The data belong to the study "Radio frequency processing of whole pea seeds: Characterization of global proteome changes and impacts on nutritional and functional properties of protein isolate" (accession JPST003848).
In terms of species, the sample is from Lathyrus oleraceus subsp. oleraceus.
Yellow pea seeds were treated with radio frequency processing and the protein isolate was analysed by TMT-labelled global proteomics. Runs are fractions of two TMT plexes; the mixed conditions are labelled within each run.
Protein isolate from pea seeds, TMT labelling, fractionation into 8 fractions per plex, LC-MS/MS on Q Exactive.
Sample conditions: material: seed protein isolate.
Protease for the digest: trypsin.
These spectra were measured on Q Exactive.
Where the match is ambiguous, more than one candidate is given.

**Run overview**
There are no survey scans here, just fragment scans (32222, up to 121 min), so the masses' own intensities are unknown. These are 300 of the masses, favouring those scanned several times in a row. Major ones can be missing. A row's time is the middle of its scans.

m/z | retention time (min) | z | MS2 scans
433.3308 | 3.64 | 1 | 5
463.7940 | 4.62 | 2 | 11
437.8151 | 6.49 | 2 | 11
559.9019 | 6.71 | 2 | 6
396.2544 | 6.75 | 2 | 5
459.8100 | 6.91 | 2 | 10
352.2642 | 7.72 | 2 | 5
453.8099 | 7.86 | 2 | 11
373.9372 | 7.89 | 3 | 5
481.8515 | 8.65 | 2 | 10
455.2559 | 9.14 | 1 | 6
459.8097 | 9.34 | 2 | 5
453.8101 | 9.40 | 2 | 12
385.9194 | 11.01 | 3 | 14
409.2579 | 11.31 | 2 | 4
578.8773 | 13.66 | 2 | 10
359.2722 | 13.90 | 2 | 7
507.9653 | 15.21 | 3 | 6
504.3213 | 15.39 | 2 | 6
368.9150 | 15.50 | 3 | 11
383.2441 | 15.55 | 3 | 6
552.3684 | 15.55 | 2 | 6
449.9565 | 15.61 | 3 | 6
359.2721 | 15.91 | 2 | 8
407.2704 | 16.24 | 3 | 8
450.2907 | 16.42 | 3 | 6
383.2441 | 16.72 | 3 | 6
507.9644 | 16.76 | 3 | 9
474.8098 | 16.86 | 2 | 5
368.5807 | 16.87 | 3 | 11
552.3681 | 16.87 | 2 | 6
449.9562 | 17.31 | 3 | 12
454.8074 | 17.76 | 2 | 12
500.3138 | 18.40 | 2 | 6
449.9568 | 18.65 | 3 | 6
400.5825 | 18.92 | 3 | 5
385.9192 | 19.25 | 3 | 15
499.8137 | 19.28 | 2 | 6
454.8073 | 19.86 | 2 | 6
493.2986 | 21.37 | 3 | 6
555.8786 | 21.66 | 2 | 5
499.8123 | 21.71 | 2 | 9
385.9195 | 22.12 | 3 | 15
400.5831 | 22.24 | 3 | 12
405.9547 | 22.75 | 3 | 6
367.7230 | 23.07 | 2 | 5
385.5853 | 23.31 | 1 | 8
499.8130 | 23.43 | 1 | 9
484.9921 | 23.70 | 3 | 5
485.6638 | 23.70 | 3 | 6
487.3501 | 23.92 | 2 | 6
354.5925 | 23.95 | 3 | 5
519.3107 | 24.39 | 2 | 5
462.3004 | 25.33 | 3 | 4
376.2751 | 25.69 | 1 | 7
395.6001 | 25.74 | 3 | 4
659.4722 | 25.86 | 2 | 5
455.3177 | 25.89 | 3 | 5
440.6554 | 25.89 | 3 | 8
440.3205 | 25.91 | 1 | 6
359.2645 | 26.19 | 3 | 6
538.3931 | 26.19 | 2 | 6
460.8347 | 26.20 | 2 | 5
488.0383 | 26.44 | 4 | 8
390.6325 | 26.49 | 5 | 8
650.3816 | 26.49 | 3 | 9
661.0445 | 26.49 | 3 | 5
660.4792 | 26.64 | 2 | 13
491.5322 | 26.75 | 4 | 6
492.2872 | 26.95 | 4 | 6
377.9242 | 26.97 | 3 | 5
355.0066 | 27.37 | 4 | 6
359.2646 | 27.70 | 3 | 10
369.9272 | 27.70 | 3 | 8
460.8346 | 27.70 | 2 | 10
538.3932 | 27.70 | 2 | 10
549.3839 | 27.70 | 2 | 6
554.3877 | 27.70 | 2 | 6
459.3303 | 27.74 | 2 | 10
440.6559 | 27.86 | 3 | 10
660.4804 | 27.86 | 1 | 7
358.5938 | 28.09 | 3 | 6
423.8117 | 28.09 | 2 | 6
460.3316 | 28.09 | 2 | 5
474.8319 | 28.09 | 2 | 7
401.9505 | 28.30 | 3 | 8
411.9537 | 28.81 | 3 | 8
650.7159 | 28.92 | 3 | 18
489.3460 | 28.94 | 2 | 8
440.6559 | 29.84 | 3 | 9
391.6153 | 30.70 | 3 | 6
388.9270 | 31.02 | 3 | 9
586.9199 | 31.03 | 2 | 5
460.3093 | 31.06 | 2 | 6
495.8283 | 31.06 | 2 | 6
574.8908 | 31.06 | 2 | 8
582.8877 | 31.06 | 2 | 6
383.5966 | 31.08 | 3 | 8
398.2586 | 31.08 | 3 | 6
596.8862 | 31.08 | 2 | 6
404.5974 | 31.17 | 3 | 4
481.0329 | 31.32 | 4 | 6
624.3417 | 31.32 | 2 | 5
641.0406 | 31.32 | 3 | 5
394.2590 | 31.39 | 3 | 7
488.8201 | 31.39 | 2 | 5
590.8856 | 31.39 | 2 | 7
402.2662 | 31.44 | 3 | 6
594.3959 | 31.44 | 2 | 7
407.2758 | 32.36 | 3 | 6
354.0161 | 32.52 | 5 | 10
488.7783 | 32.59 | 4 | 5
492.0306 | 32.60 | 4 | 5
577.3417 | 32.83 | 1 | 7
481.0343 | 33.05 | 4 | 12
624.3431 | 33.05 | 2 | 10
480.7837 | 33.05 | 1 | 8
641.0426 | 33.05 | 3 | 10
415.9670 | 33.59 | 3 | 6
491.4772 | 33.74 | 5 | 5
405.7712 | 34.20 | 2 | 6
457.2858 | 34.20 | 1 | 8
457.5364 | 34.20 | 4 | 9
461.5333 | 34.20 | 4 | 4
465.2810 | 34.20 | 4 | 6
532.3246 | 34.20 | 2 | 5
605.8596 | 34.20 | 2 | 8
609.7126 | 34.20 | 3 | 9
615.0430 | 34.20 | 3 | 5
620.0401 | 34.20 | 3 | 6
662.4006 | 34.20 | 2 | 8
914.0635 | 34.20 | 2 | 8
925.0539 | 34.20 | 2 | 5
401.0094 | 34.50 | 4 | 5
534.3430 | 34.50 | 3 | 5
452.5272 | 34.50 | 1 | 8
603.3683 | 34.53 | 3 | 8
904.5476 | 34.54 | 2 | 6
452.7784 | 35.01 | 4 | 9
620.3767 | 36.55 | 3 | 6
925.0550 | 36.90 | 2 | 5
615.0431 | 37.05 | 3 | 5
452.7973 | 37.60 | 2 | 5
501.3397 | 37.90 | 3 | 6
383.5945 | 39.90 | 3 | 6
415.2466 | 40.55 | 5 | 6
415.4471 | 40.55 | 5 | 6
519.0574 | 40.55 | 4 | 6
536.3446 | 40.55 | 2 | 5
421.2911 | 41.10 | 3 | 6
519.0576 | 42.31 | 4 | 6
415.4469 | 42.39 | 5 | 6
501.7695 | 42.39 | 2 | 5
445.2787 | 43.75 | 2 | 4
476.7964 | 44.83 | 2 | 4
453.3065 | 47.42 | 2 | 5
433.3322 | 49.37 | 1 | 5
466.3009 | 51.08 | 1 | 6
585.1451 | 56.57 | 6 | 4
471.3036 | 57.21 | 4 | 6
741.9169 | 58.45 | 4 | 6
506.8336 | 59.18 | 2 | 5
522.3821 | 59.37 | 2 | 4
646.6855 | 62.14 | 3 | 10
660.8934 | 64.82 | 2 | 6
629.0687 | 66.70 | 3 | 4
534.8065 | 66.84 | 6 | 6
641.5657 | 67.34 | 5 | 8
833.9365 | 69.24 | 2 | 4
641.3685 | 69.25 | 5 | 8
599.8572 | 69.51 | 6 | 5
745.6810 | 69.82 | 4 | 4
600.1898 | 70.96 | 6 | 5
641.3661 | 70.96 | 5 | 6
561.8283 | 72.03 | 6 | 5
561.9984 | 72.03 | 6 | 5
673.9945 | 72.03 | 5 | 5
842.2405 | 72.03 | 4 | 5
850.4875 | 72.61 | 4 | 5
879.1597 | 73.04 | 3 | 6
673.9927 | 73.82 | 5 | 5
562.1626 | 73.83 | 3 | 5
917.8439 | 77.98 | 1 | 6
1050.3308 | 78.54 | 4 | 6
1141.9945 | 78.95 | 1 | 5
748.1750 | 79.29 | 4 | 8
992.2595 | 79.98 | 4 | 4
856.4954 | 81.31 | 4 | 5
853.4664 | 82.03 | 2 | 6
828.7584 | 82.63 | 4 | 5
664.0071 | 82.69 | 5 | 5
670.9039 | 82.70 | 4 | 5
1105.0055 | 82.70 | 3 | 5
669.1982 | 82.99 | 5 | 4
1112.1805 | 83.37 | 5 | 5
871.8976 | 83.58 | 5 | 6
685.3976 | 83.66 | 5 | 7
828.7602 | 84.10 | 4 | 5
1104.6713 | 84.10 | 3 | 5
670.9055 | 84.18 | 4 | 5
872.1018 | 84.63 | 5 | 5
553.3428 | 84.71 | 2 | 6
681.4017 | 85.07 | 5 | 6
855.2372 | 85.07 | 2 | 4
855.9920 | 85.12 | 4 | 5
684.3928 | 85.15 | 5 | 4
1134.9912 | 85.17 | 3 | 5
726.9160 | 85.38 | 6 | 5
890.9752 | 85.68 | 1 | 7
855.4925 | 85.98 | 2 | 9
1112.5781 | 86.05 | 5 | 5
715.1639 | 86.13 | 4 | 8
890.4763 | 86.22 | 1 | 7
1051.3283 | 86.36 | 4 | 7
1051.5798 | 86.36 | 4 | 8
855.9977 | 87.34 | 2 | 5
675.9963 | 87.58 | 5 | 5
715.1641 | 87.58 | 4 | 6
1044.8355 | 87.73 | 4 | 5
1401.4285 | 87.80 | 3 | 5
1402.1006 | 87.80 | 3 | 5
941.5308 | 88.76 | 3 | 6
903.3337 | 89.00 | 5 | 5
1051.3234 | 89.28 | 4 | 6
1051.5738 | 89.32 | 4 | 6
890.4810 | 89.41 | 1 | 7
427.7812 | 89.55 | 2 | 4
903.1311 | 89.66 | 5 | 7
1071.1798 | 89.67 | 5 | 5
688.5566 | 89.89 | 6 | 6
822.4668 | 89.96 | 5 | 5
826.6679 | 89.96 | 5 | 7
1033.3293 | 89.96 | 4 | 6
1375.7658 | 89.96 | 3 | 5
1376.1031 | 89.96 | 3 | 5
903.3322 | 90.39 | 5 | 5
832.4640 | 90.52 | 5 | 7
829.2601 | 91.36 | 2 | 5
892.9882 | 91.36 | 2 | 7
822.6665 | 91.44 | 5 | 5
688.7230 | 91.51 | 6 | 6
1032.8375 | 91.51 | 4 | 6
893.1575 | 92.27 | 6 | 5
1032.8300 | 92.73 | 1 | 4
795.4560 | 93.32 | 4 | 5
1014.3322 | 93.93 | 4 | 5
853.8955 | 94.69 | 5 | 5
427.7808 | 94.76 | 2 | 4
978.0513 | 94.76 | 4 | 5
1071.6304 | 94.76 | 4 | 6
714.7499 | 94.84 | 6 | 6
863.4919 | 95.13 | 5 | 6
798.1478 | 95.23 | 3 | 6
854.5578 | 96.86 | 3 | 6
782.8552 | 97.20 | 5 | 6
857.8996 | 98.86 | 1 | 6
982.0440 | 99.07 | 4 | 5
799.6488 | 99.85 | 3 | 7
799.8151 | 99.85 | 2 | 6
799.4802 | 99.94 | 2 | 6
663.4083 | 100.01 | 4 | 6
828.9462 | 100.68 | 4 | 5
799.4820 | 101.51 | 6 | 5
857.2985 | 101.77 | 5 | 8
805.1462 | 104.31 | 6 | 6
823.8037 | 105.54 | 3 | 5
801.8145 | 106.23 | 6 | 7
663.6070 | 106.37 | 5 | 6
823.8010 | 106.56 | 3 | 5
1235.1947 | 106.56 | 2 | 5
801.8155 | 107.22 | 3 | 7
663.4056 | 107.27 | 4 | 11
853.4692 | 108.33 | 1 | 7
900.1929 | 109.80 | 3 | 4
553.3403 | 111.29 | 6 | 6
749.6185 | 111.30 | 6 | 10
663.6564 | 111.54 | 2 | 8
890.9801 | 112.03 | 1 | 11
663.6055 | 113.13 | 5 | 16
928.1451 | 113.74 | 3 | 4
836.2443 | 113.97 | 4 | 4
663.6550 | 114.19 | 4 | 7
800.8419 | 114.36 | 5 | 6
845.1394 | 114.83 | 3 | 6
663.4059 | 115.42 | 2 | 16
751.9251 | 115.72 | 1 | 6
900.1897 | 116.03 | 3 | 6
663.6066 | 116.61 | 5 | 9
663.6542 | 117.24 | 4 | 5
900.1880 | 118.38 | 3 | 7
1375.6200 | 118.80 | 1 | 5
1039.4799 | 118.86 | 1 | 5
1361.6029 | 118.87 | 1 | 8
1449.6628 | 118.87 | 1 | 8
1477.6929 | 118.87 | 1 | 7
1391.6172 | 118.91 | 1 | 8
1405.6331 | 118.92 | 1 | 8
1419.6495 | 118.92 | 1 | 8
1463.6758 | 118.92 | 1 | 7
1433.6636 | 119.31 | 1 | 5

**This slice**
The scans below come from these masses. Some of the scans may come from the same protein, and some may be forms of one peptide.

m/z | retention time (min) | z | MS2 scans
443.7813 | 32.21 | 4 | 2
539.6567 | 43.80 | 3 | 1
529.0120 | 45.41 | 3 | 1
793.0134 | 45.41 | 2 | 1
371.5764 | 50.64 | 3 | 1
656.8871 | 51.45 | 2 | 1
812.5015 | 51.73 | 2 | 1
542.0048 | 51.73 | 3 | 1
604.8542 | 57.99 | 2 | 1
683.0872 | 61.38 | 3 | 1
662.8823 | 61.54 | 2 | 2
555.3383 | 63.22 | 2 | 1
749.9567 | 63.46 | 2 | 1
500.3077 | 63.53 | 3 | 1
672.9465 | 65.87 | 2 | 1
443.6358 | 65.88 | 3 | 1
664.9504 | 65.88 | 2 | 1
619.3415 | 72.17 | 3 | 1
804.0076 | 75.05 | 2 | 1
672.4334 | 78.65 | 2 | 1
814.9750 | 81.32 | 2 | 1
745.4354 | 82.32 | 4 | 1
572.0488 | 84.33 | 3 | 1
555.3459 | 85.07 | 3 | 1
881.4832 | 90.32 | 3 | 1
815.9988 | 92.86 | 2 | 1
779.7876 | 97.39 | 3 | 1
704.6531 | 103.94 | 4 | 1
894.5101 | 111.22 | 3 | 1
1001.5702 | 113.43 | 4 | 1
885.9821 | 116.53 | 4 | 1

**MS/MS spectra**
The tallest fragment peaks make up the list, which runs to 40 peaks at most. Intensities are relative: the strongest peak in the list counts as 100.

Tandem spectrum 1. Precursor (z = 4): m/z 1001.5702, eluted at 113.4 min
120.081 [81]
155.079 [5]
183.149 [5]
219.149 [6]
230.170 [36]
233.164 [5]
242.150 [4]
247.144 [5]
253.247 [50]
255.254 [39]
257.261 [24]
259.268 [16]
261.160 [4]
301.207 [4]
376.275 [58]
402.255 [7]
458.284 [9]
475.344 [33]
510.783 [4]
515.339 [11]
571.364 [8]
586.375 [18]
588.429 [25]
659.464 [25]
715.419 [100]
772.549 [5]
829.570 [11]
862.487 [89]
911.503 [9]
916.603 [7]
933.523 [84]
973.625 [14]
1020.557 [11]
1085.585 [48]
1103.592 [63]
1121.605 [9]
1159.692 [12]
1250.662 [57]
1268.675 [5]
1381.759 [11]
Putative IDs:
* [+229.1629]-IDLPENINIFGQQLSLGPLLQSLGPLENVVANISR isolated at M+2 0.40
* something else 0.60
Protein: Plastoglobulin-1, chloroplastic (PG1, Q9ZP40), if the peptide is right
What each peak is: imm F = 120.081, y12-H2O = 1250.662, tag ion = 230.170, y13 = 1381.759, b2 = 458.284, b8-NH3 = 1121.605, b6 = 911.503, b3 = 571.364, y12 = 1268.675

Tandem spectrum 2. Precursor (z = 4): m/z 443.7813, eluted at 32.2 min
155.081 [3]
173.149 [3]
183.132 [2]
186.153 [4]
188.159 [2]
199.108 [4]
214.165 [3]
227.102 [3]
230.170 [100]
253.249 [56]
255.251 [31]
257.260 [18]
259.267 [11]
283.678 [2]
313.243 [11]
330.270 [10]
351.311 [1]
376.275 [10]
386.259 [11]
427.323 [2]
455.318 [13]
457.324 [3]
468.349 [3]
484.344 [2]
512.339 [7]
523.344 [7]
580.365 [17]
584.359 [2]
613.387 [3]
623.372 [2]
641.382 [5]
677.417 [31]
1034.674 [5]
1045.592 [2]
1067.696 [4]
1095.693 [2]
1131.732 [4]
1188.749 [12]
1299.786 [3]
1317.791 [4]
Putative IDs:
* K[+229.1629]PEGPK[+229.1629]PGFK[+229.1629] 0.80
* [+229.1629]-KPEGPK[+229.1629]PGFK[+229.1629] 0.15
Too few site-determining ions to place the modification firmly.
Protein: 60S ribosomal protein L21-2 (KIW84_031083, A0A9D4XPN1)
What each peak is, taking the likeliest candidate: tag ion = 230.170, y4 = 677.417, y3 = 580.365, b2 = 455.318, y7 = 1188.749, y1 = 376.275, a1 = 330.270, int GPK[+229.1629] = 512.339, y2 = 523.344, b4 = 641.382, y5 = 1034.674, y8 = 1317.791, a6 = 1067.696, y6 = 1131.732, a4 = 613.387, y8-H2O = 1299.786, b4-H2O = 623.372, b6 = 1095.693, a2 = 427.323, b3 = 584.359, b3-H2O++ = 283.678

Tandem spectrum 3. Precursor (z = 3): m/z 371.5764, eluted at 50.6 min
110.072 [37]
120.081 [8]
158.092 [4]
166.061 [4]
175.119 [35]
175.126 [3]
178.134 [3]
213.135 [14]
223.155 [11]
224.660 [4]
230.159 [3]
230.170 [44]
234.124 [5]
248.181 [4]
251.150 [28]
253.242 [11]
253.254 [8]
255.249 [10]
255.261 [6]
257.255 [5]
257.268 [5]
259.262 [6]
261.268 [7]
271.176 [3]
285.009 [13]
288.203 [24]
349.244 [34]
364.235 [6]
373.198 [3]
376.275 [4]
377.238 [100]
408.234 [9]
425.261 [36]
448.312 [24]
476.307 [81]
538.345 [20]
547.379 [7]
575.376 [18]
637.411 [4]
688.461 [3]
Putative IDs:
* [+229.1629]-FVVLHLR 0.99
Protein: O-fucosyltransferase family protein (KIW84_051590, A0A9D4WLG4)
What each peak is: b1 = 377.238, b2 = 476.307, tag ion = 230.170, imm H = 110.072, y3 = 425.261, y1 = 175.119, a1 = 349.244, int LH = 251.150, y2 = 288.203, a2 = 448.312, y4 = 538.345, b3 = 575.376, y3++ = 213.135, int LH-CO = 223.155, y3-NH3 = 408.234, imm F = 120.081, a3 = 547.379, int LHL = 364.235, y1-NH3 = 158.092, y5 = 637.411, y2-NH3 = 271.176, b4 = 688.461

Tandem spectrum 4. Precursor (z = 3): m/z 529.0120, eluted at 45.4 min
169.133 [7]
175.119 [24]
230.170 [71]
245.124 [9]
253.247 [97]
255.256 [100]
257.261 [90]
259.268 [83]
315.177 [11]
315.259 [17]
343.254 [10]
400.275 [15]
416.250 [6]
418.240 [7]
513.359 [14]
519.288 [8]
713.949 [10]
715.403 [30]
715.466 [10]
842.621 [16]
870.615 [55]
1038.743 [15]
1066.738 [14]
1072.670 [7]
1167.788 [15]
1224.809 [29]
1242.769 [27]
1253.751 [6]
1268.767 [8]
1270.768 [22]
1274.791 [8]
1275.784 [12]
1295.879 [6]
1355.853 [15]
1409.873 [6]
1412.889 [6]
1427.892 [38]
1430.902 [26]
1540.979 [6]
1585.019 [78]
Putative IDs:
* [+229.1629]-LGLK[+229.1629]PVTGVSR 0.99
Protein: NAC-A/B domain-containing protein (KIW84_052230, A0A9D5AEM8)
What each peak is: parent = 1585.019, tag ion = 230.170, b4 = 870.615, y7 = 715.403, b8 = 1224.809, y10 = 1242.769, y1 = 175.119, a1 = 315.259, a4 = 842.621, a6 = 1038.743, b2 = 400.275, b7 = 1167.788, b3 = 513.359, b6 = 1066.738, b1 = 343.254, y2-NH3 = 245.124, y5 = 519.288, y4 = 418.240, y8 = 1072.670

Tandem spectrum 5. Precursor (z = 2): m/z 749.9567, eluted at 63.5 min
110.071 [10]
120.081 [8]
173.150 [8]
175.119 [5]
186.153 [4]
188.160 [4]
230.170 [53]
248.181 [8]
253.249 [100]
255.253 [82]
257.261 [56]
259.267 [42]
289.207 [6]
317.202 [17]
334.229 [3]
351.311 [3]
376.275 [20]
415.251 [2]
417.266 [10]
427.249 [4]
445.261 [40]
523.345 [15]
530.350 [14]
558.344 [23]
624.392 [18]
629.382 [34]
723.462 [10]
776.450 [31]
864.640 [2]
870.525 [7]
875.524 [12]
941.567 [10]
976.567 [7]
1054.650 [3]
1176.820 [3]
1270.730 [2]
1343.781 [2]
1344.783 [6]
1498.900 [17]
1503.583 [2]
Putative IDs:
* [+229.1629]-SQIAFVTFK[+229.1629] 0.99
Protein: RRM domain-containing protein (KIW84_043583, A0A9D4XFN8)
What each peak is: tag ion = 230.170, b2 = 445.261, b4 = 629.382, b5 = 776.450, b3 = 558.344, y1 = 376.275, y3 = 624.392, parent = 1498.900, b1 = 317.202, y2 = 523.345, a3 = 530.350, b6 = 875.524, a2 = 417.266, y4 = 723.462, y6 = 941.567, imm F = 120.081, b7 = 976.567, y5 = 870.525, a1 = 289.207, b2-H2O = 427.249, y7 = 1054.650

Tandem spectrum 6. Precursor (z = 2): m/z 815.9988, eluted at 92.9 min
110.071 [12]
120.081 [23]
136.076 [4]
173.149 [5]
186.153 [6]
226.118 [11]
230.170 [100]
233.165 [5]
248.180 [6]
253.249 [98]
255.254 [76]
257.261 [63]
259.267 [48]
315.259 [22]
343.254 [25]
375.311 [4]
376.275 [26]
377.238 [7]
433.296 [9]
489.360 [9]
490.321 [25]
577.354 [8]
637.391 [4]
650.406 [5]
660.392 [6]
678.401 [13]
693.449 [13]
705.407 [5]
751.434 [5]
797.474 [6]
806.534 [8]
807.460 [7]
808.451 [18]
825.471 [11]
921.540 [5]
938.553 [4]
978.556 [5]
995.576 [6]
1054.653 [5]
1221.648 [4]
Putative IDs:
* [+229.1629]-IFSTFIGFLK[+229.1629] 0.99
Protein: Glutathione S-transferase dhar3 (KIW84_053562, A0A9D4WTA4)
What each peak is: tag ion = 230.170, y1 = 376.275, b2 = 490.321, b1 = 343.254, imm F = 120.081, a1 = 315.259, b4 = 678.401, y4 = 693.449, b5 = 825.471, y2 = 489.360, b3 = 577.354, y5 = 806.534, b5-H2O = 807.460, b4-H2O = 660.392, b7 = 995.576, a5 = 797.474, a4 = 650.406, y7 = 1054.653, b6 = 938.553
Looks chimeric with: [+229.1629]-FIFGGGLGQDFIFISQNK[+229.1629] (3+, m/z 816.13): b3 = 637.391, y4 = 705.407, b5 = 751.434, b6 = 808.451, b7 = 921.540, b8 = 978.556, b10 = 1221.648

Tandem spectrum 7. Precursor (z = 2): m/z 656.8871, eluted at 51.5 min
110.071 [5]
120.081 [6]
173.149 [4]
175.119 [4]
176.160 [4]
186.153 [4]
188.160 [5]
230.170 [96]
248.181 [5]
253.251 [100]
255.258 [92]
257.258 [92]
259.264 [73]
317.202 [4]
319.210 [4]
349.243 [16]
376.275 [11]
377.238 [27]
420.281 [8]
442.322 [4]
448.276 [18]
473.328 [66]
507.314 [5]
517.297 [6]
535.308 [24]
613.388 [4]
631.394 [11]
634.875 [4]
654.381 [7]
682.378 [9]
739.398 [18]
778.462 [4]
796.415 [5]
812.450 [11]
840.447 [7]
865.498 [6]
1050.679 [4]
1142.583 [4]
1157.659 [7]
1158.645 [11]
Putative IDs:
* [+229.1629]-FASFGTPK[+229.1629] 0.99
Protein: Beta-galactosidase (KIW84_071897, A0A9D4VLY0)
What each peak is: tag ion = 230.170, y2 = 473.328, b1 = 377.238, b3 = 535.308, b5 = 739.398, b2 = 448.276, a1 = 349.243, a6 = 812.450, y4 = 631.394, y1 = 376.275, b4 = 682.378, a2 = 420.281, b6 = 840.447, a4 = 654.381, y6 = 865.498, b3-H2O = 517.297, imm F = 120.081, a3 = 507.314, y5 = 778.462, y4-H2O = 613.388

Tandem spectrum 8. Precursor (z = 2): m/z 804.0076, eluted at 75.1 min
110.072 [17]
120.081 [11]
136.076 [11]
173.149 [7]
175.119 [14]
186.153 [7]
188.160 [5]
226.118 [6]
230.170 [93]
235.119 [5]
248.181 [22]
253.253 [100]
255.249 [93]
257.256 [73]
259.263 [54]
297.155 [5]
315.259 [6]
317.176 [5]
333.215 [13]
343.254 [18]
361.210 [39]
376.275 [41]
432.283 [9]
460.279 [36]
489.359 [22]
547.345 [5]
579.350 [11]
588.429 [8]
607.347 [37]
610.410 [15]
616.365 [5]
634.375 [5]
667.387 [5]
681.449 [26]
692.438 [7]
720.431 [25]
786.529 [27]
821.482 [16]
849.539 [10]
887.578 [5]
Putative IDs:
* [+229.1629]-MVFLTPTVIK[+229.1629] 0.99
Protein: Leucine aminopeptidase (KIW84_066456, A0A9D4WFU1)
What each peak is: tag ion = 230.170, y1 = 376.275, b1 = 361.210, b3 = 607.347, b2 = 460.279, y5 = 786.529, b4 = 720.431, y2 = 489.359, b5 = 821.482, a1 = 333.215, a3 = 579.350, imm F = 120.081, a2 = 432.283, y3 = 588.429, a4 = 692.438, y6 = 887.578
Looks chimeric with: [+229.1629]-LPLGAPALM[+15.9949]MSPQAVSPGLVRPDLLHER (4+, m/z 803.45): y1 = 175.119, b4 = 610.410, y5 = 667.387, b5 = 681.449, b7 = 849.539

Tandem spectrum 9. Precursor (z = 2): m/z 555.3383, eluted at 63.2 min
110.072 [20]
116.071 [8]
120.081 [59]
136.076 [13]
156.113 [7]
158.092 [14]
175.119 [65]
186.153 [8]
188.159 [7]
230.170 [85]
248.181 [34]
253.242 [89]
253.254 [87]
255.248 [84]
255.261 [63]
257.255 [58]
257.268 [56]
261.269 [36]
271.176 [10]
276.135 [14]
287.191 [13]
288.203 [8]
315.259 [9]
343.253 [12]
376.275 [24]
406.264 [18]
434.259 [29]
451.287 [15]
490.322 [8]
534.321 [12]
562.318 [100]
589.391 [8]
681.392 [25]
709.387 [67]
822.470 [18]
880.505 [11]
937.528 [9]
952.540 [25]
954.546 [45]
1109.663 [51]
Putative IDs:
* [+229.1629]-GFQFLLR 0.99
Protein: Leucine aminopeptidase (KIW84_066456, A0A9D4WFU1)
What each peak is: b3 = 562.318, tag ion = 230.170, b4 = 709.387, y1 = 175.119, imm F = 120.081, parent = 1109.663, b2 = 434.259, a4 = 681.392, a2 = 406.264, b5 = 822.470, y1-NH3 = 158.092, b1 = 287.191, a3 = 534.321, y2-NH3 = 271.176, y2 = 288.203

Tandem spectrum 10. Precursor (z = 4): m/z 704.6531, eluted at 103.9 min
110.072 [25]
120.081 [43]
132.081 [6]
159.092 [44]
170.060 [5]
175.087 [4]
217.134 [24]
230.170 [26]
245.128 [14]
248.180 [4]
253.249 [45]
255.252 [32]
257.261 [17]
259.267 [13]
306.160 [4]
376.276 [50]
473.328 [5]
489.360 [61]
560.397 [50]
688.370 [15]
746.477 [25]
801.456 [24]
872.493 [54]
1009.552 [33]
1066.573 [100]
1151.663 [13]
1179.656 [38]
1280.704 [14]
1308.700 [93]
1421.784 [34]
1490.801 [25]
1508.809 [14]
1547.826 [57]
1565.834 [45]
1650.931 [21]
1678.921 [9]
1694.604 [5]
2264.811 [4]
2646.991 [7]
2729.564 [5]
Putative IDs:
* [+229.1629]-DLTELAHGIELSGLPFFWALK[+229.1629] 0.99
Protein: Soyasaponin III rhamnosyltransferase (KIW84_015765, A0A9D5H1C9)
What each peak is: b8 = 1066.573, b10 = 1308.700, y2 = 489.360, b13-H2O = 1547.826, b6 = 872.493, y1 = 376.276, y3 = 560.397, b13 = 1565.834, imm W = 159.092, imm F = 120.081, b9 = 1179.656, b11 = 1421.784, b7 = 1009.552, tag ion = 230.170, b12-H2O = 1490.801, imm H = 110.072, y4 = 746.477, b5 = 801.456, int PF-CO = 217.134, a14 = 1650.931, b4 = 688.370, b12 = 1508.809, a10 = 1280.704, int PF = 245.128, a9 = 1151.663, b14 = 1678.921

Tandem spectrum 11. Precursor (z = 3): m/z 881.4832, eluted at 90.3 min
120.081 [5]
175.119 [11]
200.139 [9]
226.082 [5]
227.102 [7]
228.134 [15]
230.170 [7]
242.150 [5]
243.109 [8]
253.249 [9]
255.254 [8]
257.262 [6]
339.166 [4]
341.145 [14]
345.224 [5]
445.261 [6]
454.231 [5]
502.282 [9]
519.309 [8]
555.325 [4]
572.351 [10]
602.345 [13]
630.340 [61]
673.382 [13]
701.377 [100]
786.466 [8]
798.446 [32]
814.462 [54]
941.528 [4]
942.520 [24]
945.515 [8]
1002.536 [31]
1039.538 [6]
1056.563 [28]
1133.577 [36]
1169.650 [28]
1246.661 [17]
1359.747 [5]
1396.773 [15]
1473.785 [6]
Putative IDs:
* [+229.1629]-GASGQALQNLNLIMGFPENLGLR 0.99
Protein: Probable N-acetyl-gamma-glutamyl-phosphate reductase, chloroplastic (KIW84_063014, A0A9D5A921)
What each peak is: b6 = 701.377, b5 = 630.340, b7 = 814.462, y10 = 1133.577, y7 = 798.446, y9 = 1002.536, b9 = 1056.563, b10 = 1169.650, b8 = 942.520, y11 = 1246.661, b12 = 1396.773, int NL = 228.134, int PEN = 341.145, a6 = 673.382, a5 = 602.345, y1 = 175.119, y5 = 572.351, int NL-CO = 200.139, b4 = 502.282, y8 = 945.515, int QN = 243.109, a7 = 786.466, tag ion = 230.170, int PE = 227.102, b3 = 445.261, b9-NH3 = 1039.538, y13 = 1473.785, imm F = 120.081, int LQ = 242.150, y3 = 345.224, int PENL = 454.231, y12 = 1359.747, y5-NH3 = 555.325

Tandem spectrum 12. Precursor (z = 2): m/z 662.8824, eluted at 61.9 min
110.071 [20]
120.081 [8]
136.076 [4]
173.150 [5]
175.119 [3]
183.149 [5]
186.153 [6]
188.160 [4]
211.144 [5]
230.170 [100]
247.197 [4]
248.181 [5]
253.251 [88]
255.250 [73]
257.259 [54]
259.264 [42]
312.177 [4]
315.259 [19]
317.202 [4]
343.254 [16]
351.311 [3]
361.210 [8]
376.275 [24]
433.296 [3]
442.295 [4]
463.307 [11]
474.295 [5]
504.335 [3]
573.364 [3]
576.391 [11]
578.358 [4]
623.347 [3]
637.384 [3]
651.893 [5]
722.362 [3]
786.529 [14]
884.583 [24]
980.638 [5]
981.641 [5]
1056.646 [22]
Putative IDs:
* [+229.1629]-MIVC[+45.9877]VAGK[+229.1629] 0.90
Protein: Alpha/beta hydrolase fold-3 domain-containing protein (KIW84_042603, A0A9D4XCY1)
What each peak is: tag ion = 230.170, y1 = 376.275, b1 = 361.210, b2 = 474.295, y3 = 504.335, y2 = 433.296, b4 = 722.362, b3 = 573.364

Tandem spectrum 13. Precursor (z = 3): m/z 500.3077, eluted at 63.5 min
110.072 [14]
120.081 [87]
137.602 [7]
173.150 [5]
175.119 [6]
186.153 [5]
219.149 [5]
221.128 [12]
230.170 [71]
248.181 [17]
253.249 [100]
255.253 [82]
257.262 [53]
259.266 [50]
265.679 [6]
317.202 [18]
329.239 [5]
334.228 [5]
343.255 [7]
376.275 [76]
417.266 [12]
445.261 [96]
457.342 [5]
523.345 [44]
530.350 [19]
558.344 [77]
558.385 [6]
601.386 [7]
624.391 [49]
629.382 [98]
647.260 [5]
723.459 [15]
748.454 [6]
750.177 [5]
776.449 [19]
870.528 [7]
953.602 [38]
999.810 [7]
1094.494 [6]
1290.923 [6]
The same neutral mass as scan 5, at another charge and at about the same time. The peaks in common include that scan's b3, b4, b5, y1, y2, y3, y4 and y5.
Putative IDs:
* [+229.1629]-SQIAFVTFK[+229.1629] 0.99
Protein: RRM domain-containing protein (KIW84_043583, A0A9D4XFN8)
What each peak is: b4 = 629.382, b2 = 445.261, imm F = 120.081, b3 = 558.344, y1 = 376.275, tag ion = 230.170, y3 = 624.391, y2 = 523.345, a3 = 530.350, b5 = 776.449, b1 = 317.202, y4 = 723.459, a2 = 417.266, a4 = 601.386, y5 = 870.528, a5 = 748.454

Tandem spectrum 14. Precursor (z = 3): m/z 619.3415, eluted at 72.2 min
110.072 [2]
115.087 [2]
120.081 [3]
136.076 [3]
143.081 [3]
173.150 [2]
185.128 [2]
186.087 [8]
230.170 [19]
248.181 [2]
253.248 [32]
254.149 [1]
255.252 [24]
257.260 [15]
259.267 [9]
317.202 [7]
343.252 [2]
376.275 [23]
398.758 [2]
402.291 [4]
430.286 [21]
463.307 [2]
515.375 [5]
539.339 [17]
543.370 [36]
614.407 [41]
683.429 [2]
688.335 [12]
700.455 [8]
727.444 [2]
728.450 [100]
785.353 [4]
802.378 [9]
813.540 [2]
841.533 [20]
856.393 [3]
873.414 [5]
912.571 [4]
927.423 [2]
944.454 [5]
Putative IDs:
* [+229.1629]-SLIANLAAANC[+45.9877]YK[+229.1629] 0.90
Protein: Adenosine kinase (KIW84_061963, A0A9D5A7P3)
What each peak is: b5 = 728.450, b4 = 614.407, b3 = 543.370, y1 = 376.275, b2 = 430.286, b6 = 841.533, tag ion = 230.170, y2 = 539.339, y3 = 688.335, y4 = 802.378, int AN = 186.087, a5 = 700.455, b1 = 317.202, y5 = 873.414, a3 = 515.375, y6 = 944.454, b7 = 912.571, a2 = 402.291, y4-NH3 = 785.353, y5-NH3 = 856.393, imm Y = 136.076, int AA = 143.081, a6 = 813.540, int AA-CO = 115.087, y6-NH3 = 927.423, int IA = 185.128

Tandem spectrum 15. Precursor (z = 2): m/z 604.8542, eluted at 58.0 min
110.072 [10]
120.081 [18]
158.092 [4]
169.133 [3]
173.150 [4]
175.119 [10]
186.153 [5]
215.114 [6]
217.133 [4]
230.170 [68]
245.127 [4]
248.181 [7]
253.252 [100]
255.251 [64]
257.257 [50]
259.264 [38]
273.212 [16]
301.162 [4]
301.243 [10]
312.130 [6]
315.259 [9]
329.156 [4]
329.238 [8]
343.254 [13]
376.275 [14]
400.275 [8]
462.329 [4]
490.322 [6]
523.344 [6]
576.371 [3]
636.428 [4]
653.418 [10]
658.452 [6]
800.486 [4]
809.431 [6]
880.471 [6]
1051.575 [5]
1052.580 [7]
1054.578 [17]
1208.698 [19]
Putative IDs:
* [+229.1629]-VAPVGFFSR 0.90
Protein: Triose phosphate/phosphate translocator, chloroplastic (P21727)
What each peak is: tag ion = 230.170, parent = 1208.698, imm F = 120.081, y1 = 175.119, a1 = 301.243, b5 = 653.418, b2 = 400.275, b1 = 329.238, y8 = 880.471, y7 = 809.431, b6 = 800.486, y1-NH3 = 158.092, y2-NH3 = 245.127

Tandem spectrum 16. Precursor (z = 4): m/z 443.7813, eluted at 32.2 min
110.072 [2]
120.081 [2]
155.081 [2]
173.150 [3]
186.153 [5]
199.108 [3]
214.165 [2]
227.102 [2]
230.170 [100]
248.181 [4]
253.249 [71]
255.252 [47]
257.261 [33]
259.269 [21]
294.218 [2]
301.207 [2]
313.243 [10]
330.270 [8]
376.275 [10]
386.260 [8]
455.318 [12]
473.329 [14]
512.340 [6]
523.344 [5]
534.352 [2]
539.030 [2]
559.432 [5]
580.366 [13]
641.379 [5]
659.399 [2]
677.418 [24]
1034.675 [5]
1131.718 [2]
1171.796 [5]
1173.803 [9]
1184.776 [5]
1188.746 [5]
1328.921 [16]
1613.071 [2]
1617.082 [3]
Putative IDs:
* K[+229.1629]PEGPK[+229.1629]PGFK[+229.1629] 0.80
* [+229.1629]-KPEGPK[+229.1629]PGFK[+229.1629] 0.20
Too few site-determining ions to place the modification firmly.
Protein: 60S ribosomal protein L21-2 (KIW84_031083, A0A9D4XPN1)
What each peak is, taking the likeliest candidate: tag ion = 230.170, y4 = 677.418, y3 = 580.366, b2 = 455.318, y1 = 376.275, a1 = 330.270, y5 = 1034.675, y2 = 523.344, y7 = 1188.746, b4 = 641.379, y6 = 1131.718, y8++ = 659.399, imm F = 120.081

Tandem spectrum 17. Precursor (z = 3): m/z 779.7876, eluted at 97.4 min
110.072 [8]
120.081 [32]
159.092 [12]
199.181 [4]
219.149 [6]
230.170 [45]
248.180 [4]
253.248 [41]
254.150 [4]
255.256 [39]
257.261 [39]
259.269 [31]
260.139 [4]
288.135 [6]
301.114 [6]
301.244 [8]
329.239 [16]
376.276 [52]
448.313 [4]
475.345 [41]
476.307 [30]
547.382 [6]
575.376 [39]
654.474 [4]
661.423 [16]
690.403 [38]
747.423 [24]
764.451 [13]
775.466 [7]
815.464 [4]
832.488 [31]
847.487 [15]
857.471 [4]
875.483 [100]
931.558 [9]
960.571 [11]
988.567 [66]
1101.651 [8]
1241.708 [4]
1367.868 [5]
Putative IDs:
* [+229.1629]-VFVN[+0.9840]GQLIGTFVGNWVK[+229.1629] 0.99
Protein: Beta-galactosidase (KIW84_071897, A0A9D4VLY0)
What each peak is: b6 = 875.483, b7 = 988.567, y1 = 376.276, tag ion = 230.170, y2 = 475.345, b3 = 575.376, b4 = 690.403, imm F = 120.081, y5 = 832.488, b2 = 476.307, b5 = 747.423, b1 = 329.239, y3 = 661.423, a6 = 847.487, imm W = 159.092, a7 = 960.571, y6 = 931.558, b8 = 1101.651, a1 = 301.244, y4 = 775.466, a3 = 547.382, int N[+0.9840]GQ = 301.114, a2 = 448.313, y5-NH3 = 815.464, b10-H2O = 1241.708, b6-H2O = 857.471

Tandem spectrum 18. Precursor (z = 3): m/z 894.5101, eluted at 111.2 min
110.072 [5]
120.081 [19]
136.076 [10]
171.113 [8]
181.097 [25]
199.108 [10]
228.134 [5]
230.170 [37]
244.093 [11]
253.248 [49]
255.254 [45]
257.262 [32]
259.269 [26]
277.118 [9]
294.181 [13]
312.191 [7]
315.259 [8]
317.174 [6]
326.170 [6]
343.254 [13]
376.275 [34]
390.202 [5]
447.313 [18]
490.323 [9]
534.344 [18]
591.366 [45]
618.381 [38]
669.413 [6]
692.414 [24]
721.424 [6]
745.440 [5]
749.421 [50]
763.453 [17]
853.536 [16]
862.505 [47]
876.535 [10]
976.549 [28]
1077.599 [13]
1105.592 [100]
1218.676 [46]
Putative IDs:
* [+229.1629]-LFQMINELPTIFELATGSAK[+229.1629] 0.99
Protein: PHD finger protein ALFIN-LIKE (KIW84_040032, A0A9D4X537)
What each peak is: b7 = 1105.592, b4 = 749.421, b5 = 862.505, b8 = 1218.676, y4 = 591.366, b3 = 618.381, tag ion = 230.170, y1 = 376.275, b6 = 976.549, int PT-H2O = 181.097, y5 = 692.414, imm F = 120.081, y2 = 447.313, y3 = 534.344, y6 = 763.453, int LPT-H2O = 294.181, a7 = 1077.599, b1 = 343.254, int NE = 244.093, int PT = 199.108, y7 = 876.535, int FE = 277.118, b2 = 490.323, int PT-CO = 171.113, a1 = 315.259, int LPT = 312.191, a4 = 721.424, int IFE = 390.202, int IN = 228.134, y6-H2O = 745.440

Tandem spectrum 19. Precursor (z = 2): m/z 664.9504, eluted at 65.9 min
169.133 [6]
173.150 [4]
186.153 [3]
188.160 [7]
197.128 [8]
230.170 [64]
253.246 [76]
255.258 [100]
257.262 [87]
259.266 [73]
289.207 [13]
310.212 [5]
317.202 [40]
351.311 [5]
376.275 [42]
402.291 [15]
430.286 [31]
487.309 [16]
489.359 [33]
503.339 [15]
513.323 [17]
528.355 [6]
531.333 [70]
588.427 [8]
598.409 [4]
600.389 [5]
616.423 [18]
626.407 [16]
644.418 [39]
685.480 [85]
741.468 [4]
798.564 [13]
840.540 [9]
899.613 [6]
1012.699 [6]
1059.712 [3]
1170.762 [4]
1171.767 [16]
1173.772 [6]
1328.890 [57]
Putative IDs:
* [+229.1629]-SITLPVLK[+229.1629] 0.70
* something else 0.30
What each peak is: y4 = 685.480, b3 = 531.333, tag ion = 230.170, parent = 1328.890, y1 = 376.275, b1 = 317.202, b4 = 644.418, y2 = 489.359, b2 = 430.286, a4 = 616.423, b3-H2O = 513.323, b4-H2O = 626.407, a3 = 503.339, a2 = 402.291, a1 = 289.207, y5 = 798.564, b6 = 840.540, int PV = 197.128, y3 = 588.427, y6 = 899.613, int PV-CO = 169.133, y7 = 1012.699, int LPV = 310.212, b5 = 741.468

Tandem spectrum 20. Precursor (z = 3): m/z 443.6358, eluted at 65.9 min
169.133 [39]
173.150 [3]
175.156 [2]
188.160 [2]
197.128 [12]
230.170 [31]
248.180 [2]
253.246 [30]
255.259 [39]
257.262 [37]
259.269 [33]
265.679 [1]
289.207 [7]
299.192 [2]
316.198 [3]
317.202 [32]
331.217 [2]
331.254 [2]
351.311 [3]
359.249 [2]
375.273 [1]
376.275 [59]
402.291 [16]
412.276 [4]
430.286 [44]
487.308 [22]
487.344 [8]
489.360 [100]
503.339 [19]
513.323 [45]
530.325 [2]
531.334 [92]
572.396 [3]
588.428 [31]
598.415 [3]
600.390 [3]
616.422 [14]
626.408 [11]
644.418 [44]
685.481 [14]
Putative IDs:
* [+229.1629]-SITLPVLK[+229.1629] 0.55
* [+229.1629]-STILPVLK[+229.1629] 0.20
* something else 0.25
Two adjacent residues could be the other way round.
What each peak is, taking the likeliest candidate: y2 = 489.360, b3 = 531.334, y1 = 376.275, b3-H2O = 513.323, b2 = 430.286, b4 = 644.418, int PV-CO = 169.133, b1 = 317.202, tag ion = 230.170, y3 = 588.428, a3 = 503.339, a2 = 402.291, y4 = 685.481, a4 = 616.422, int PV = 197.128, b4-H2O = 626.408, a1 = 289.207, b2-H2O = 412.276, y1-NH3 = 359.249

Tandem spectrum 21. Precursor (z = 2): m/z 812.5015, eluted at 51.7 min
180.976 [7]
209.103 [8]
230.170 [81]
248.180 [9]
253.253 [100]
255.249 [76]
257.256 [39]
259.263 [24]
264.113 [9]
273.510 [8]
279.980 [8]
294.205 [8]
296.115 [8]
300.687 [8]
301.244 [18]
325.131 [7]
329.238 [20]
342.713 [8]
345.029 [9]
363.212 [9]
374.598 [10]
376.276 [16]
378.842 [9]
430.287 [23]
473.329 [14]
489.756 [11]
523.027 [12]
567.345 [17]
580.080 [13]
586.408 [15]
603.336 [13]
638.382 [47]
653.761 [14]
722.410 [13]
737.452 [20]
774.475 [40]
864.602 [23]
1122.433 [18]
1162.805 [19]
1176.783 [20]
Putative IDs:
* [+229.1629]-VTHAVLPGMLK[+229.1629] 0.99
Protein: Very-long-chain 3-oxoacyl-CoA reductase 1 (KIW84_052811, A0A9D4WR45)
What each peak is: tag ion = 230.170, b4 = 638.382, y5 = 774.475, b2 = 430.287, b5 = 737.452, b1 = 329.238, a1 = 301.244, b3 = 567.345, y1 = 376.276

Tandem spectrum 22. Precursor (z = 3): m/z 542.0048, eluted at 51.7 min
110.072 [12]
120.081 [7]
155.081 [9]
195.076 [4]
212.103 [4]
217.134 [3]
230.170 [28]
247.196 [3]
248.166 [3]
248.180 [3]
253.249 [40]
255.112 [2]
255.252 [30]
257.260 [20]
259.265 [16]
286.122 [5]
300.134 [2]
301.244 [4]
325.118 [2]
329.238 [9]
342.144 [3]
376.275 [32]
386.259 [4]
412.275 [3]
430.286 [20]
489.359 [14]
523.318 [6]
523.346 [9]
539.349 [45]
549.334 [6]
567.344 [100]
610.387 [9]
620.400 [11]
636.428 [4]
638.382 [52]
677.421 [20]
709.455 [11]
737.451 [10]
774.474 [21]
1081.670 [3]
The same neutral mass as scan 21, in a different charge state and at about the same time. Recurring here: scan 21's b1, b2, b3, b4, b5, y1 and y5.
Putative IDs:
* [+229.1629]-VTHAVLPGMLK[+229.1629] 0.99
Protein: Very-long-chain 3-oxoacyl-CoA reductase 1 (KIW84_052811, A0A9D4WR45)
What each peak is: b3 = 567.344, b4 = 638.382, a3 = 539.349, y1 = 376.275, tag ion = 230.170, y5 = 774.474, b2 = 430.286, y4 = 677.421, y2 = 489.359, imm H = 110.072, a5 = 709.455, y3 = 620.400, b5 = 737.451, int PG = 155.081, a4 = 610.387, b1 = 329.238, b3-H2O = 549.334, int PGM = 286.122, a1 = 301.244, b2-H2O = 412.275

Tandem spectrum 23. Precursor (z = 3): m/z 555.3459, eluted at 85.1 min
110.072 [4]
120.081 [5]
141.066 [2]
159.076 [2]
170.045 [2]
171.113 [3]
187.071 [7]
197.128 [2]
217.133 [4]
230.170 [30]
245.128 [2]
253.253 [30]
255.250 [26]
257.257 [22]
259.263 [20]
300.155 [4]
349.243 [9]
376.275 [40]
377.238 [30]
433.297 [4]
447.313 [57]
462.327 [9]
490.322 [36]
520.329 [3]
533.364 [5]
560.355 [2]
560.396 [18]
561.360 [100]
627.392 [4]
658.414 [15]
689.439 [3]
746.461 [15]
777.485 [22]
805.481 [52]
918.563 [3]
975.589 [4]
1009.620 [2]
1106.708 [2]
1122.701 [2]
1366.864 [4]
Putative IDs:
* [+229.1629]-FIAPFLGELAK[+229.1629] 0.99
Protein: Thioredoxin h (trxh, Q9AR82)
What each peak is: b3 = 561.360, y2 = 447.313, b5 = 805.481, y1 = 376.275, b2 = 490.322, tag ion = 230.170, b1 = 377.238, a5 = 777.485, y3 = 560.396, y5 = 746.461, b4 = 658.414, a1 = 349.243, a2 = 462.327, int GE = 187.071, imm F = 120.081, a3 = 533.364, int PF-CO = 217.133, b7 = 975.589, int LGE = 300.155, int LG = 171.113, b6 = 918.563, y4 = 689.439, int GE-CO = 159.076, int PF = 245.128

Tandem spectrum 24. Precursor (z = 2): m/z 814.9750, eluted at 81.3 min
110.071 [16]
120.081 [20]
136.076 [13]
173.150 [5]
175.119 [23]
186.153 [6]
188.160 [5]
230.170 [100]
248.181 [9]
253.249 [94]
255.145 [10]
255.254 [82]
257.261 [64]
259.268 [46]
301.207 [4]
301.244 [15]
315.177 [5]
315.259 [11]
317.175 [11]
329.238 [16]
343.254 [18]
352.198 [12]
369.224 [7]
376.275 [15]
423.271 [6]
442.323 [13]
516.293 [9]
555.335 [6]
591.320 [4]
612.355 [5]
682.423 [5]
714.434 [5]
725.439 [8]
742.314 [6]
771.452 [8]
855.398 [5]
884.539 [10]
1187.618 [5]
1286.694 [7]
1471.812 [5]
Putative IDs:
* [+229.1629]-LVASNGLYFFLR 0.99
Protein: Beta-galactosidase (KIW84_071897, A0A9D4VLY0)
What each peak is: tag ion = 230.170, y1 = 175.119, imm F = 120.081, b1 = 343.254, b2 = 442.323, imm Y = 136.076, a1 = 315.259, b7 = 884.539, b6 = 771.452, y11 = 1286.694, b5 = 714.434, y10 = 1187.618

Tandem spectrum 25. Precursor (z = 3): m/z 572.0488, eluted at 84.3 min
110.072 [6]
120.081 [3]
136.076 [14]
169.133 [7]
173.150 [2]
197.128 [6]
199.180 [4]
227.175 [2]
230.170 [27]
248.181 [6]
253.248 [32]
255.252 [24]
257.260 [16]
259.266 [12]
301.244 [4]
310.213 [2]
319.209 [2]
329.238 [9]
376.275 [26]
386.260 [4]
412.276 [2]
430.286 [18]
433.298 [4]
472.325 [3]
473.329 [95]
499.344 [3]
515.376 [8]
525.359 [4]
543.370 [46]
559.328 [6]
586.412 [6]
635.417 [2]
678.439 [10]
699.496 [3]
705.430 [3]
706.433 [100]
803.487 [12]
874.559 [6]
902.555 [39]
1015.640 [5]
Putative IDs:
* [+229.1629]-VTLYPVILLPK[+229.1629] 0.99
Protein: Adenosine kinase (KIW84_061963, A0A9D5A7P3)
What each peak is: b4 = 706.433, y2 = 473.329, b3 = 543.370, b6 = 902.555, tag ion = 230.170, y1 = 376.275, b2 = 430.286, imm Y = 136.076, b5 = 803.487, a4 = 678.439, b1 = 329.238, a3 = 515.376, int PV-CO = 169.133, a6 = 874.559, int PV = 197.128, y3 = 586.412, b7 = 1015.640, int IL-CO = 199.180, b3-H2O = 525.359, a1 = 301.244, y4 = 699.496, int IL = 227.175, int PVI = 310.213, b2-H2O = 412.276

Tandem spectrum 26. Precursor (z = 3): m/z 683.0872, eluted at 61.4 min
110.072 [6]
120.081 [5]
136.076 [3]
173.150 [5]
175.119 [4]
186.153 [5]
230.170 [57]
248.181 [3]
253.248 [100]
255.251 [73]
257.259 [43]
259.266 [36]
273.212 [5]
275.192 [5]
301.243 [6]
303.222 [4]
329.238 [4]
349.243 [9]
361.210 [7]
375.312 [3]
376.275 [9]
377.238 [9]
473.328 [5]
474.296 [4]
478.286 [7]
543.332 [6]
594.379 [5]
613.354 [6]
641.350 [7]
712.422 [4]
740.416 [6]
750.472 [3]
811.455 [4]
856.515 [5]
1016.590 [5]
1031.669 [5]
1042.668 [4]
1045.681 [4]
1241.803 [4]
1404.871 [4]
Putative IDs:
* [+229.1629]-MIVTK[+229.1629]PLYVAVAQR 0.90
Protein: Polyadenylate-binding protein (KIW84_060351, A0A9D4W2D5)
What each peak is: tag ion = 230.170, b1 = 361.210, b5 = 1031.669, y9 = 1016.590, b8 = 1404.871, b2 = 474.296, y1 = 175.119, b7 = 1241.803, imm Y = 136.076

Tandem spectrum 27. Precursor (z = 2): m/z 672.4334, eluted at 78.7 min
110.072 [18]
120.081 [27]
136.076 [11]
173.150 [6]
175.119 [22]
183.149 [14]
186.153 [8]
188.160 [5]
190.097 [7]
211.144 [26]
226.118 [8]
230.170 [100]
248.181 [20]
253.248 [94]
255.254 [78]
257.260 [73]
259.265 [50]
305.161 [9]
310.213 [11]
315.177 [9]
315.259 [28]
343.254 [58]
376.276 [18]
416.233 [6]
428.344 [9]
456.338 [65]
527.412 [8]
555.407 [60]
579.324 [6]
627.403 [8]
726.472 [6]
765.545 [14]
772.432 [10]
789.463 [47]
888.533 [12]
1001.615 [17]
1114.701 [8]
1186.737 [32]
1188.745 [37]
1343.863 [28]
Putative IDs:
* [+229.1629]-LLVPLVGTFR 0.99
Protein: Annexin (KIW84_071456, A0A9D4VIB4)
What each peak is: tag ion = 230.170, b2 = 456.338, b3 = 555.407, b1 = 343.254, y7 = 789.463, a1 = 315.259, parent = 1343.863, imm F = 120.081, y1 = 175.119, y9 = 1001.615, b5 = 765.545, y8 = 888.533, int LVP = 310.213, y7-NH3 = 772.432, y2-NH3 = 305.161, a2 = 428.344, a3 = 527.412, y5 = 579.324

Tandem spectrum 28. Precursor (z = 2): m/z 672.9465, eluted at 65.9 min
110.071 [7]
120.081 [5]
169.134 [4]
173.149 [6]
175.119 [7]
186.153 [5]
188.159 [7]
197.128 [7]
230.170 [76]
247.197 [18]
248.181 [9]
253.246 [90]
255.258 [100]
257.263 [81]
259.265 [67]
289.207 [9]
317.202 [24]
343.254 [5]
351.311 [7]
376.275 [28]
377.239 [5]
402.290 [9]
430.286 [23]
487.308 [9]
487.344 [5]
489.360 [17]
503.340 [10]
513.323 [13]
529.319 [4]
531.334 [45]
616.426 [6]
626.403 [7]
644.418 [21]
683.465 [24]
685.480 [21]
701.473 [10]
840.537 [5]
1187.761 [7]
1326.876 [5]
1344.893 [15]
Putative IDs:
* [+229.1629]-STILP[+15.9949]VLK[+229.1629] 0.60
* [+229.1629]-SITLP[+15.9949]VLK[+229.1629] 0.10
* something else 0.30
Two adjacent residues could be the other way round.
Protein: Brefeldin A-inhibited guanine nucleotide-exchange protein 2 (KIW84_044977, A0A9D4XHT8), if the peptide is right
What each peak is, taking the likeliest candidate: tag ion = 230.170, b3 = 531.334, y1 = 376.275, b1 = 317.202, y4-H2O = 683.465, b4 = 644.418, y2 = 489.360, parent = 1344.893, b3-H2O = 513.323, a3 = 503.340, y4 = 701.473, a1 = 289.207, b4-H2O = 626.403, a4 = 616.426

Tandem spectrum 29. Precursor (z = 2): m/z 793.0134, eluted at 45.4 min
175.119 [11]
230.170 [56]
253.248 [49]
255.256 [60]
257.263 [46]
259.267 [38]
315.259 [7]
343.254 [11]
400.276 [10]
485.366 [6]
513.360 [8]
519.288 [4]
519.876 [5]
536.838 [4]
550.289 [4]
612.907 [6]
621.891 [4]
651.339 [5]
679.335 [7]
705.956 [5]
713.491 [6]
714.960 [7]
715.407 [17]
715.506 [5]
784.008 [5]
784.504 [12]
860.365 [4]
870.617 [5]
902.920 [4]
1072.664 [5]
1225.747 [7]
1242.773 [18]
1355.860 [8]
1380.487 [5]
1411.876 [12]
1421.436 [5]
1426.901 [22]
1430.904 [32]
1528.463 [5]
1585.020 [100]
The same neutral mass as scan 4, in a different charge state and at about the same time. Recurring here: scan 4's b2, b3, b4, y1, y5, y7, y8 and y10.
Putative IDs:
* [+229.1629]-LGLK[+229.1629]PVTGVSR 0.99
Protein: NAC-A/B domain-containing protein (KIW84_052230, A0A9D5AEM8)
What each peak is: parent = 1585.020, tag ion = 230.170, y10 = 1242.773, y7 = 715.407, parent-NH3++ = 784.504, y1 = 175.119, b1 = 343.254, b2 = 400.276, b3 = 513.360, a1 = 315.259, y10-NH3 = 1225.747, b8++ = 612.907, a3 = 485.366, b4 = 870.617, y8 = 1072.664, parent-H2O++ = 784.008, b10++ = 705.956, y10++ = 621.891, y8++ = 536.838, y5 = 519.288

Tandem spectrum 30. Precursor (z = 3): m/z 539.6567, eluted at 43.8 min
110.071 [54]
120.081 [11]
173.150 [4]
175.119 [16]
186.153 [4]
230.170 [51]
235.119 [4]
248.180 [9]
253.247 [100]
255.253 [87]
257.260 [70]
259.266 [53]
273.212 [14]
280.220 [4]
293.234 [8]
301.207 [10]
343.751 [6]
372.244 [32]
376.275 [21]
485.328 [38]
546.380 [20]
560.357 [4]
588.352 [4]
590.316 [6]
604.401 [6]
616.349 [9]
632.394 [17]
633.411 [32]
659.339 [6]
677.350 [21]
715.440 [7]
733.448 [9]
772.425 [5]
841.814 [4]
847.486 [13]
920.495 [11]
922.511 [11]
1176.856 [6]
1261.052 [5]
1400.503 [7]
Putative IDs:
* [+229.1629]-AAIFTNHSGLK[+229.1629] 0.99
Protein: Uncharacterized protein (KIW84_060568, A0A9D4W2M3)
What each peak is: imm H = 110.071, tag ion = 230.170, b3 = 485.328, b2 = 372.244, y4 = 633.411, y1 = 376.275, y3 = 546.380, b4 = 632.394, a1 = 273.212, b6 = 847.486, imm F = 120.081, b1 = 301.207, b5 = 733.448, b5-H2O = 715.440, a4 = 604.401

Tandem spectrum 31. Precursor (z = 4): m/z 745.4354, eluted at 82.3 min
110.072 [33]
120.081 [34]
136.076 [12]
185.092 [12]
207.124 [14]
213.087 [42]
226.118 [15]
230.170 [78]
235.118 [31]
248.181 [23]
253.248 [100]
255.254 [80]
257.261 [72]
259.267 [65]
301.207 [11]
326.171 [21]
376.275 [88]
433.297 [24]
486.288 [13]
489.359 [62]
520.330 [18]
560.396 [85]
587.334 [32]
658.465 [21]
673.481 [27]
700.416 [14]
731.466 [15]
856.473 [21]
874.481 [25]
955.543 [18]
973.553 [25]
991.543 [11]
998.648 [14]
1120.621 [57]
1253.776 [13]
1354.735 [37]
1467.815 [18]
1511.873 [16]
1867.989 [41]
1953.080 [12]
Putative IDs:
* [+229.1629]-AGQTISSVFPHLGTQNLPDLIAIK[+229.1629] 0.99
Protein: Probable N-acetyl-gamma-glutamyl-phosphate reductase, chloroplastic (KIW84_063014, A0A9D5A921)
What each peak is: y1 = 376.275, y3 = 560.396, tag ion = 230.170, y2 = 489.359, b9 = 1120.621, int PD = 213.087, b16 = 1867.989, b11 = 1354.735, imm F = 120.081, imm H = 110.072, b4 = 587.334, int PH = 235.118, y4 = 673.481, b7 = 874.481, b8 = 973.553, b7-H2O = 856.473, int LPD = 326.171, b8-H2O = 955.543, b12 = 1467.815, int PH-CO = 207.124, y7 = 998.648, b5 = 700.416, b3 = 486.288, int PD-CO = 185.092, b1 = 301.207

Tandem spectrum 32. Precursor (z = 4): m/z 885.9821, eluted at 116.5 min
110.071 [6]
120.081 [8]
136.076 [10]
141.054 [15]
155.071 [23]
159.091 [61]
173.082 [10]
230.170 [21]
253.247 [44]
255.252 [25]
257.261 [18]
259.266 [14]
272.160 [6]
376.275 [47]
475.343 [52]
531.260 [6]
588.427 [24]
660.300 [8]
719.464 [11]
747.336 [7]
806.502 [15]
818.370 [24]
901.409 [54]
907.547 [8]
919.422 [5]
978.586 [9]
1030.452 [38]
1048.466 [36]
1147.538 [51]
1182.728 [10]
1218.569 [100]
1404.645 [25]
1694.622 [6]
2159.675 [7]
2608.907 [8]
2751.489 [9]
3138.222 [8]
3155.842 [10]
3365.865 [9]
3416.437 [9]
Putative IDs:
* [+229.1629]-ADDESATEVAWVVVYLSALSNLATSMLVK[+229.1629] 0.99
Protein: Importin subunit alpha (KIW84_061923, A0A9D4W6C8)
What each peak is: b10 = 1218.569, imm W = 159.091, b7-H2O = 901.409, y2 = 475.343, b9 = 1147.538, y1 = 376.275, b8-H2O = 1030.452, b8 = 1048.466, b11 = 1404.645, b6 = 818.370, y3 = 588.427, tag ion = 230.170, y5 = 806.502, y4 = 719.464, imm Y = 136.076, y7 = 978.586, y6 = 907.547, b4 = 660.300, b5 = 747.336, b3 = 531.260, int LSA = 272.160, b7 = 919.422

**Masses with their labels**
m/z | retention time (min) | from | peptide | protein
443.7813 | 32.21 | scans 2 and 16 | K[+229.1629]PEGPK[+229.1629]PGFK[+229.1629] (site uncertain) | 60S ribosomal protein L21-2 (A0A9D4XPN1)
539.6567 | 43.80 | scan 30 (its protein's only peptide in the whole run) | [+229.1629]-AAIFTNHSGLK[+229.1629] | Uncharacterized protein (A0A9D4W2M3) (rests on one peptide)
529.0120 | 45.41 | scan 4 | [+229.1629]-LGLK[+229.1629]PVTGVSR | NAC-A/B domain-containing protein (A0A9D5AEM8)
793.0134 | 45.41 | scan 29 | [+229.1629]-LGLK[+229.1629]PVTGVSR | NAC-A/B domain-containing protein (A0A9D5AEM8)
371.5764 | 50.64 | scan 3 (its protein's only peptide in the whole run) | [+229.1629]-FVVLHLR | O-fucosyltransferase family protein (A0A9D4WLG4) (rests on one peptide)
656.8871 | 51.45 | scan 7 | [+229.1629]-FASFGTPK[+229.1629] | Beta-galactosidase (A0A9D4VLY0)
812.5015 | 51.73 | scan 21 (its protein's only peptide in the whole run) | [+229.1629]-VTHAVLPGMLK[+229.1629] | Very-long-chain 3-oxoacyl-CoA reductase 1 (A0A9D4WR45) (rests on one peptide)
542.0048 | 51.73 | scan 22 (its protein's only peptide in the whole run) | [+229.1629]-VTHAVLPGMLK[+229.1629] | Very-long-chain 3-oxoacyl-CoA reductase 1 (A0A9D4WR45) (rests on one peptide)
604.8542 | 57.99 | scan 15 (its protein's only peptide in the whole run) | [+229.1629]-VAPVGFFSR | Triose phosphate/phosphate translocator, chloroplastic (P21727) (rests on one peptide)
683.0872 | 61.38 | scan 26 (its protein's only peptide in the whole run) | [+229.1629]-MIVTK[+229.1629]PLYVAVAQR | Polyadenylate-binding protein (A0A9D4W2D5) (rests on one peptide)
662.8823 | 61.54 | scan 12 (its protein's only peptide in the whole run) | [+229.1629]-MIVC[+45.9877]VAGK[+229.1629] | Alpha/beta hydrolase fold-3 domain-containing protein (A0A9D4XCY1) (rests on one peptide)
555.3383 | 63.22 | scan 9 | [+229.1629]-GFQFLLR | Leucine aminopeptidase (A0A9D4WFU1)
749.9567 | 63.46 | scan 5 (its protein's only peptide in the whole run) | [+229.1629]-SQIAFVTFK[+229.1629] | RRM domain-containing protein (A0A9D4XFN8) (rests on one peptide)
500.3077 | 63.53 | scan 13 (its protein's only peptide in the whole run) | [+229.1629]-SQIAFVTFK[+229.1629] | RRM domain-containing protein (A0A9D4XFN8) (rests on one peptide)
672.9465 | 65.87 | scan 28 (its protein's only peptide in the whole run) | [+229.1629]-STILP[+15.9949]VLK[+229.1629] (uncertain) | Brefeldin A-inhibited guanine nucleotide-exchange protein 2 (A0A9D4XHT8), if the peptide is right (rests on one peptide)
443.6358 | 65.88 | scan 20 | [+229.1629]-SITLPVLK[+229.1629] (uncertain) | -
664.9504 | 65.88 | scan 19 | [+229.1629]-SITLPVLK[+229.1629] (uncertain) | -
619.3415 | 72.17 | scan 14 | [+229.1629]-SLIANLAAANC[+45.9877]YK[+229.1629] | Adenosine kinase (A0A9D5A7P3)
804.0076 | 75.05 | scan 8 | [+229.1629]-MVFLTPTVIK[+229.1629] | Leucine aminopeptidase (A0A9D4WFU1)
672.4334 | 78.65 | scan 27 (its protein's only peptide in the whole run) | [+229.1629]-LLVPLVGTFR | Annexin (A0A9D4VIB4) (rests on one peptide)
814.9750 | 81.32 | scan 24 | [+229.1629]-LVASNGLYFFLR | Beta-galactosidase (A0A9D4VLY0)
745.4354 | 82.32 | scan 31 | [+229.1629]-AGQTISSVFPHLGTQNLPDLIAIK[+229.1629] | Probable N-acetyl-gamma-glutamyl-phosphate reductase, chloroplastic (A0A9D5A921)
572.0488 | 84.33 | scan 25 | [+229.1629]-VTLYPVILLPK[+229.1629] | Adenosine kinase (A0A9D5A7P3)
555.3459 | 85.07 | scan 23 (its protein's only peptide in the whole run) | [+229.1629]-FIAPFLGELAK[+229.1629] | trxh (rests on one peptide)
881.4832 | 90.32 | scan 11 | [+229.1629]-GASGQALQNLNLIMGFPENLGLR | Probable N-acetyl-gamma-glutamyl-phosphate reductase, chloroplastic (A0A9D5A921)
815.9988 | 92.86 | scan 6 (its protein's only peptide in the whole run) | [+229.1629]-IFSTFIGFLK[+229.1629] | Glutathione S-transferase dhar3 (A0A9D4WTA4) (rests on one peptide)
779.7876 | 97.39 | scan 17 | [+229.1629]-VFVN[+0.9840]GQLIGTFVGNWVK[+229.1629] | Beta-galactosidase (A0A9D4VLY0)
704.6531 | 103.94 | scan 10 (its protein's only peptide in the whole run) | [+229.1629]-DLTELAHGIELSGLPFFWALK[+229.1629] | Soyasaponin III rhamnosyltransferase (A0A9D5H1C9) (rests on one peptide)
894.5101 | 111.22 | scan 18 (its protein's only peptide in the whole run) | [+229.1629]-LFQMINELPTIFELATGSAK[+229.1629] | PHD finger protein ALFIN-LIKE (A0A9D4X537) (rests on one peptide)
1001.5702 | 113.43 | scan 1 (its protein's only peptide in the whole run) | [+229.1629]-IDLPENINIFGQQLSLGPLLQSLGPLENVVANISR isolated at M+2 (only a guess) | PG1, if the peptide is right (rests on one peptide)
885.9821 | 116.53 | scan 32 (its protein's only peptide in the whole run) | [+229.1629]-ADDESATEVAWVVVYLSALSNLATSMLVK[+229.1629] | Importin subunit alpha (A0A9D4W6C8) (rests on one peptide)

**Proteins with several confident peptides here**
- Scans 7, 17 and 24: 3 peptides of Beta-galactosidase (KIW84_071897, A0A9D4VLY0). These scans cover residues 111-122, 548-564 and 818-825 of its 893 residues.
- Scans 8 and 9: 2 peptides of Leucine aminopeptidase (KIW84_066456, A0A9D4WFU1). These scans cover residues 278-287 and 389-395 of its 606 residues.
- Scans 11 and 31: 2 peptides of Probable N-acetyl-gamma-glutamyl-phosphate reductase, chloroplastic (KIW84_063014, A0A9D5A921). These scans cover residues 107-130 and 385-407 of its 413 residues.
- Scans 14 and 25: 2 peptides of Adenosine kinase (KIW84_061963, A0A9D5A7P3). These scans cover residues 130-142 and 275-285 of its 341 residues.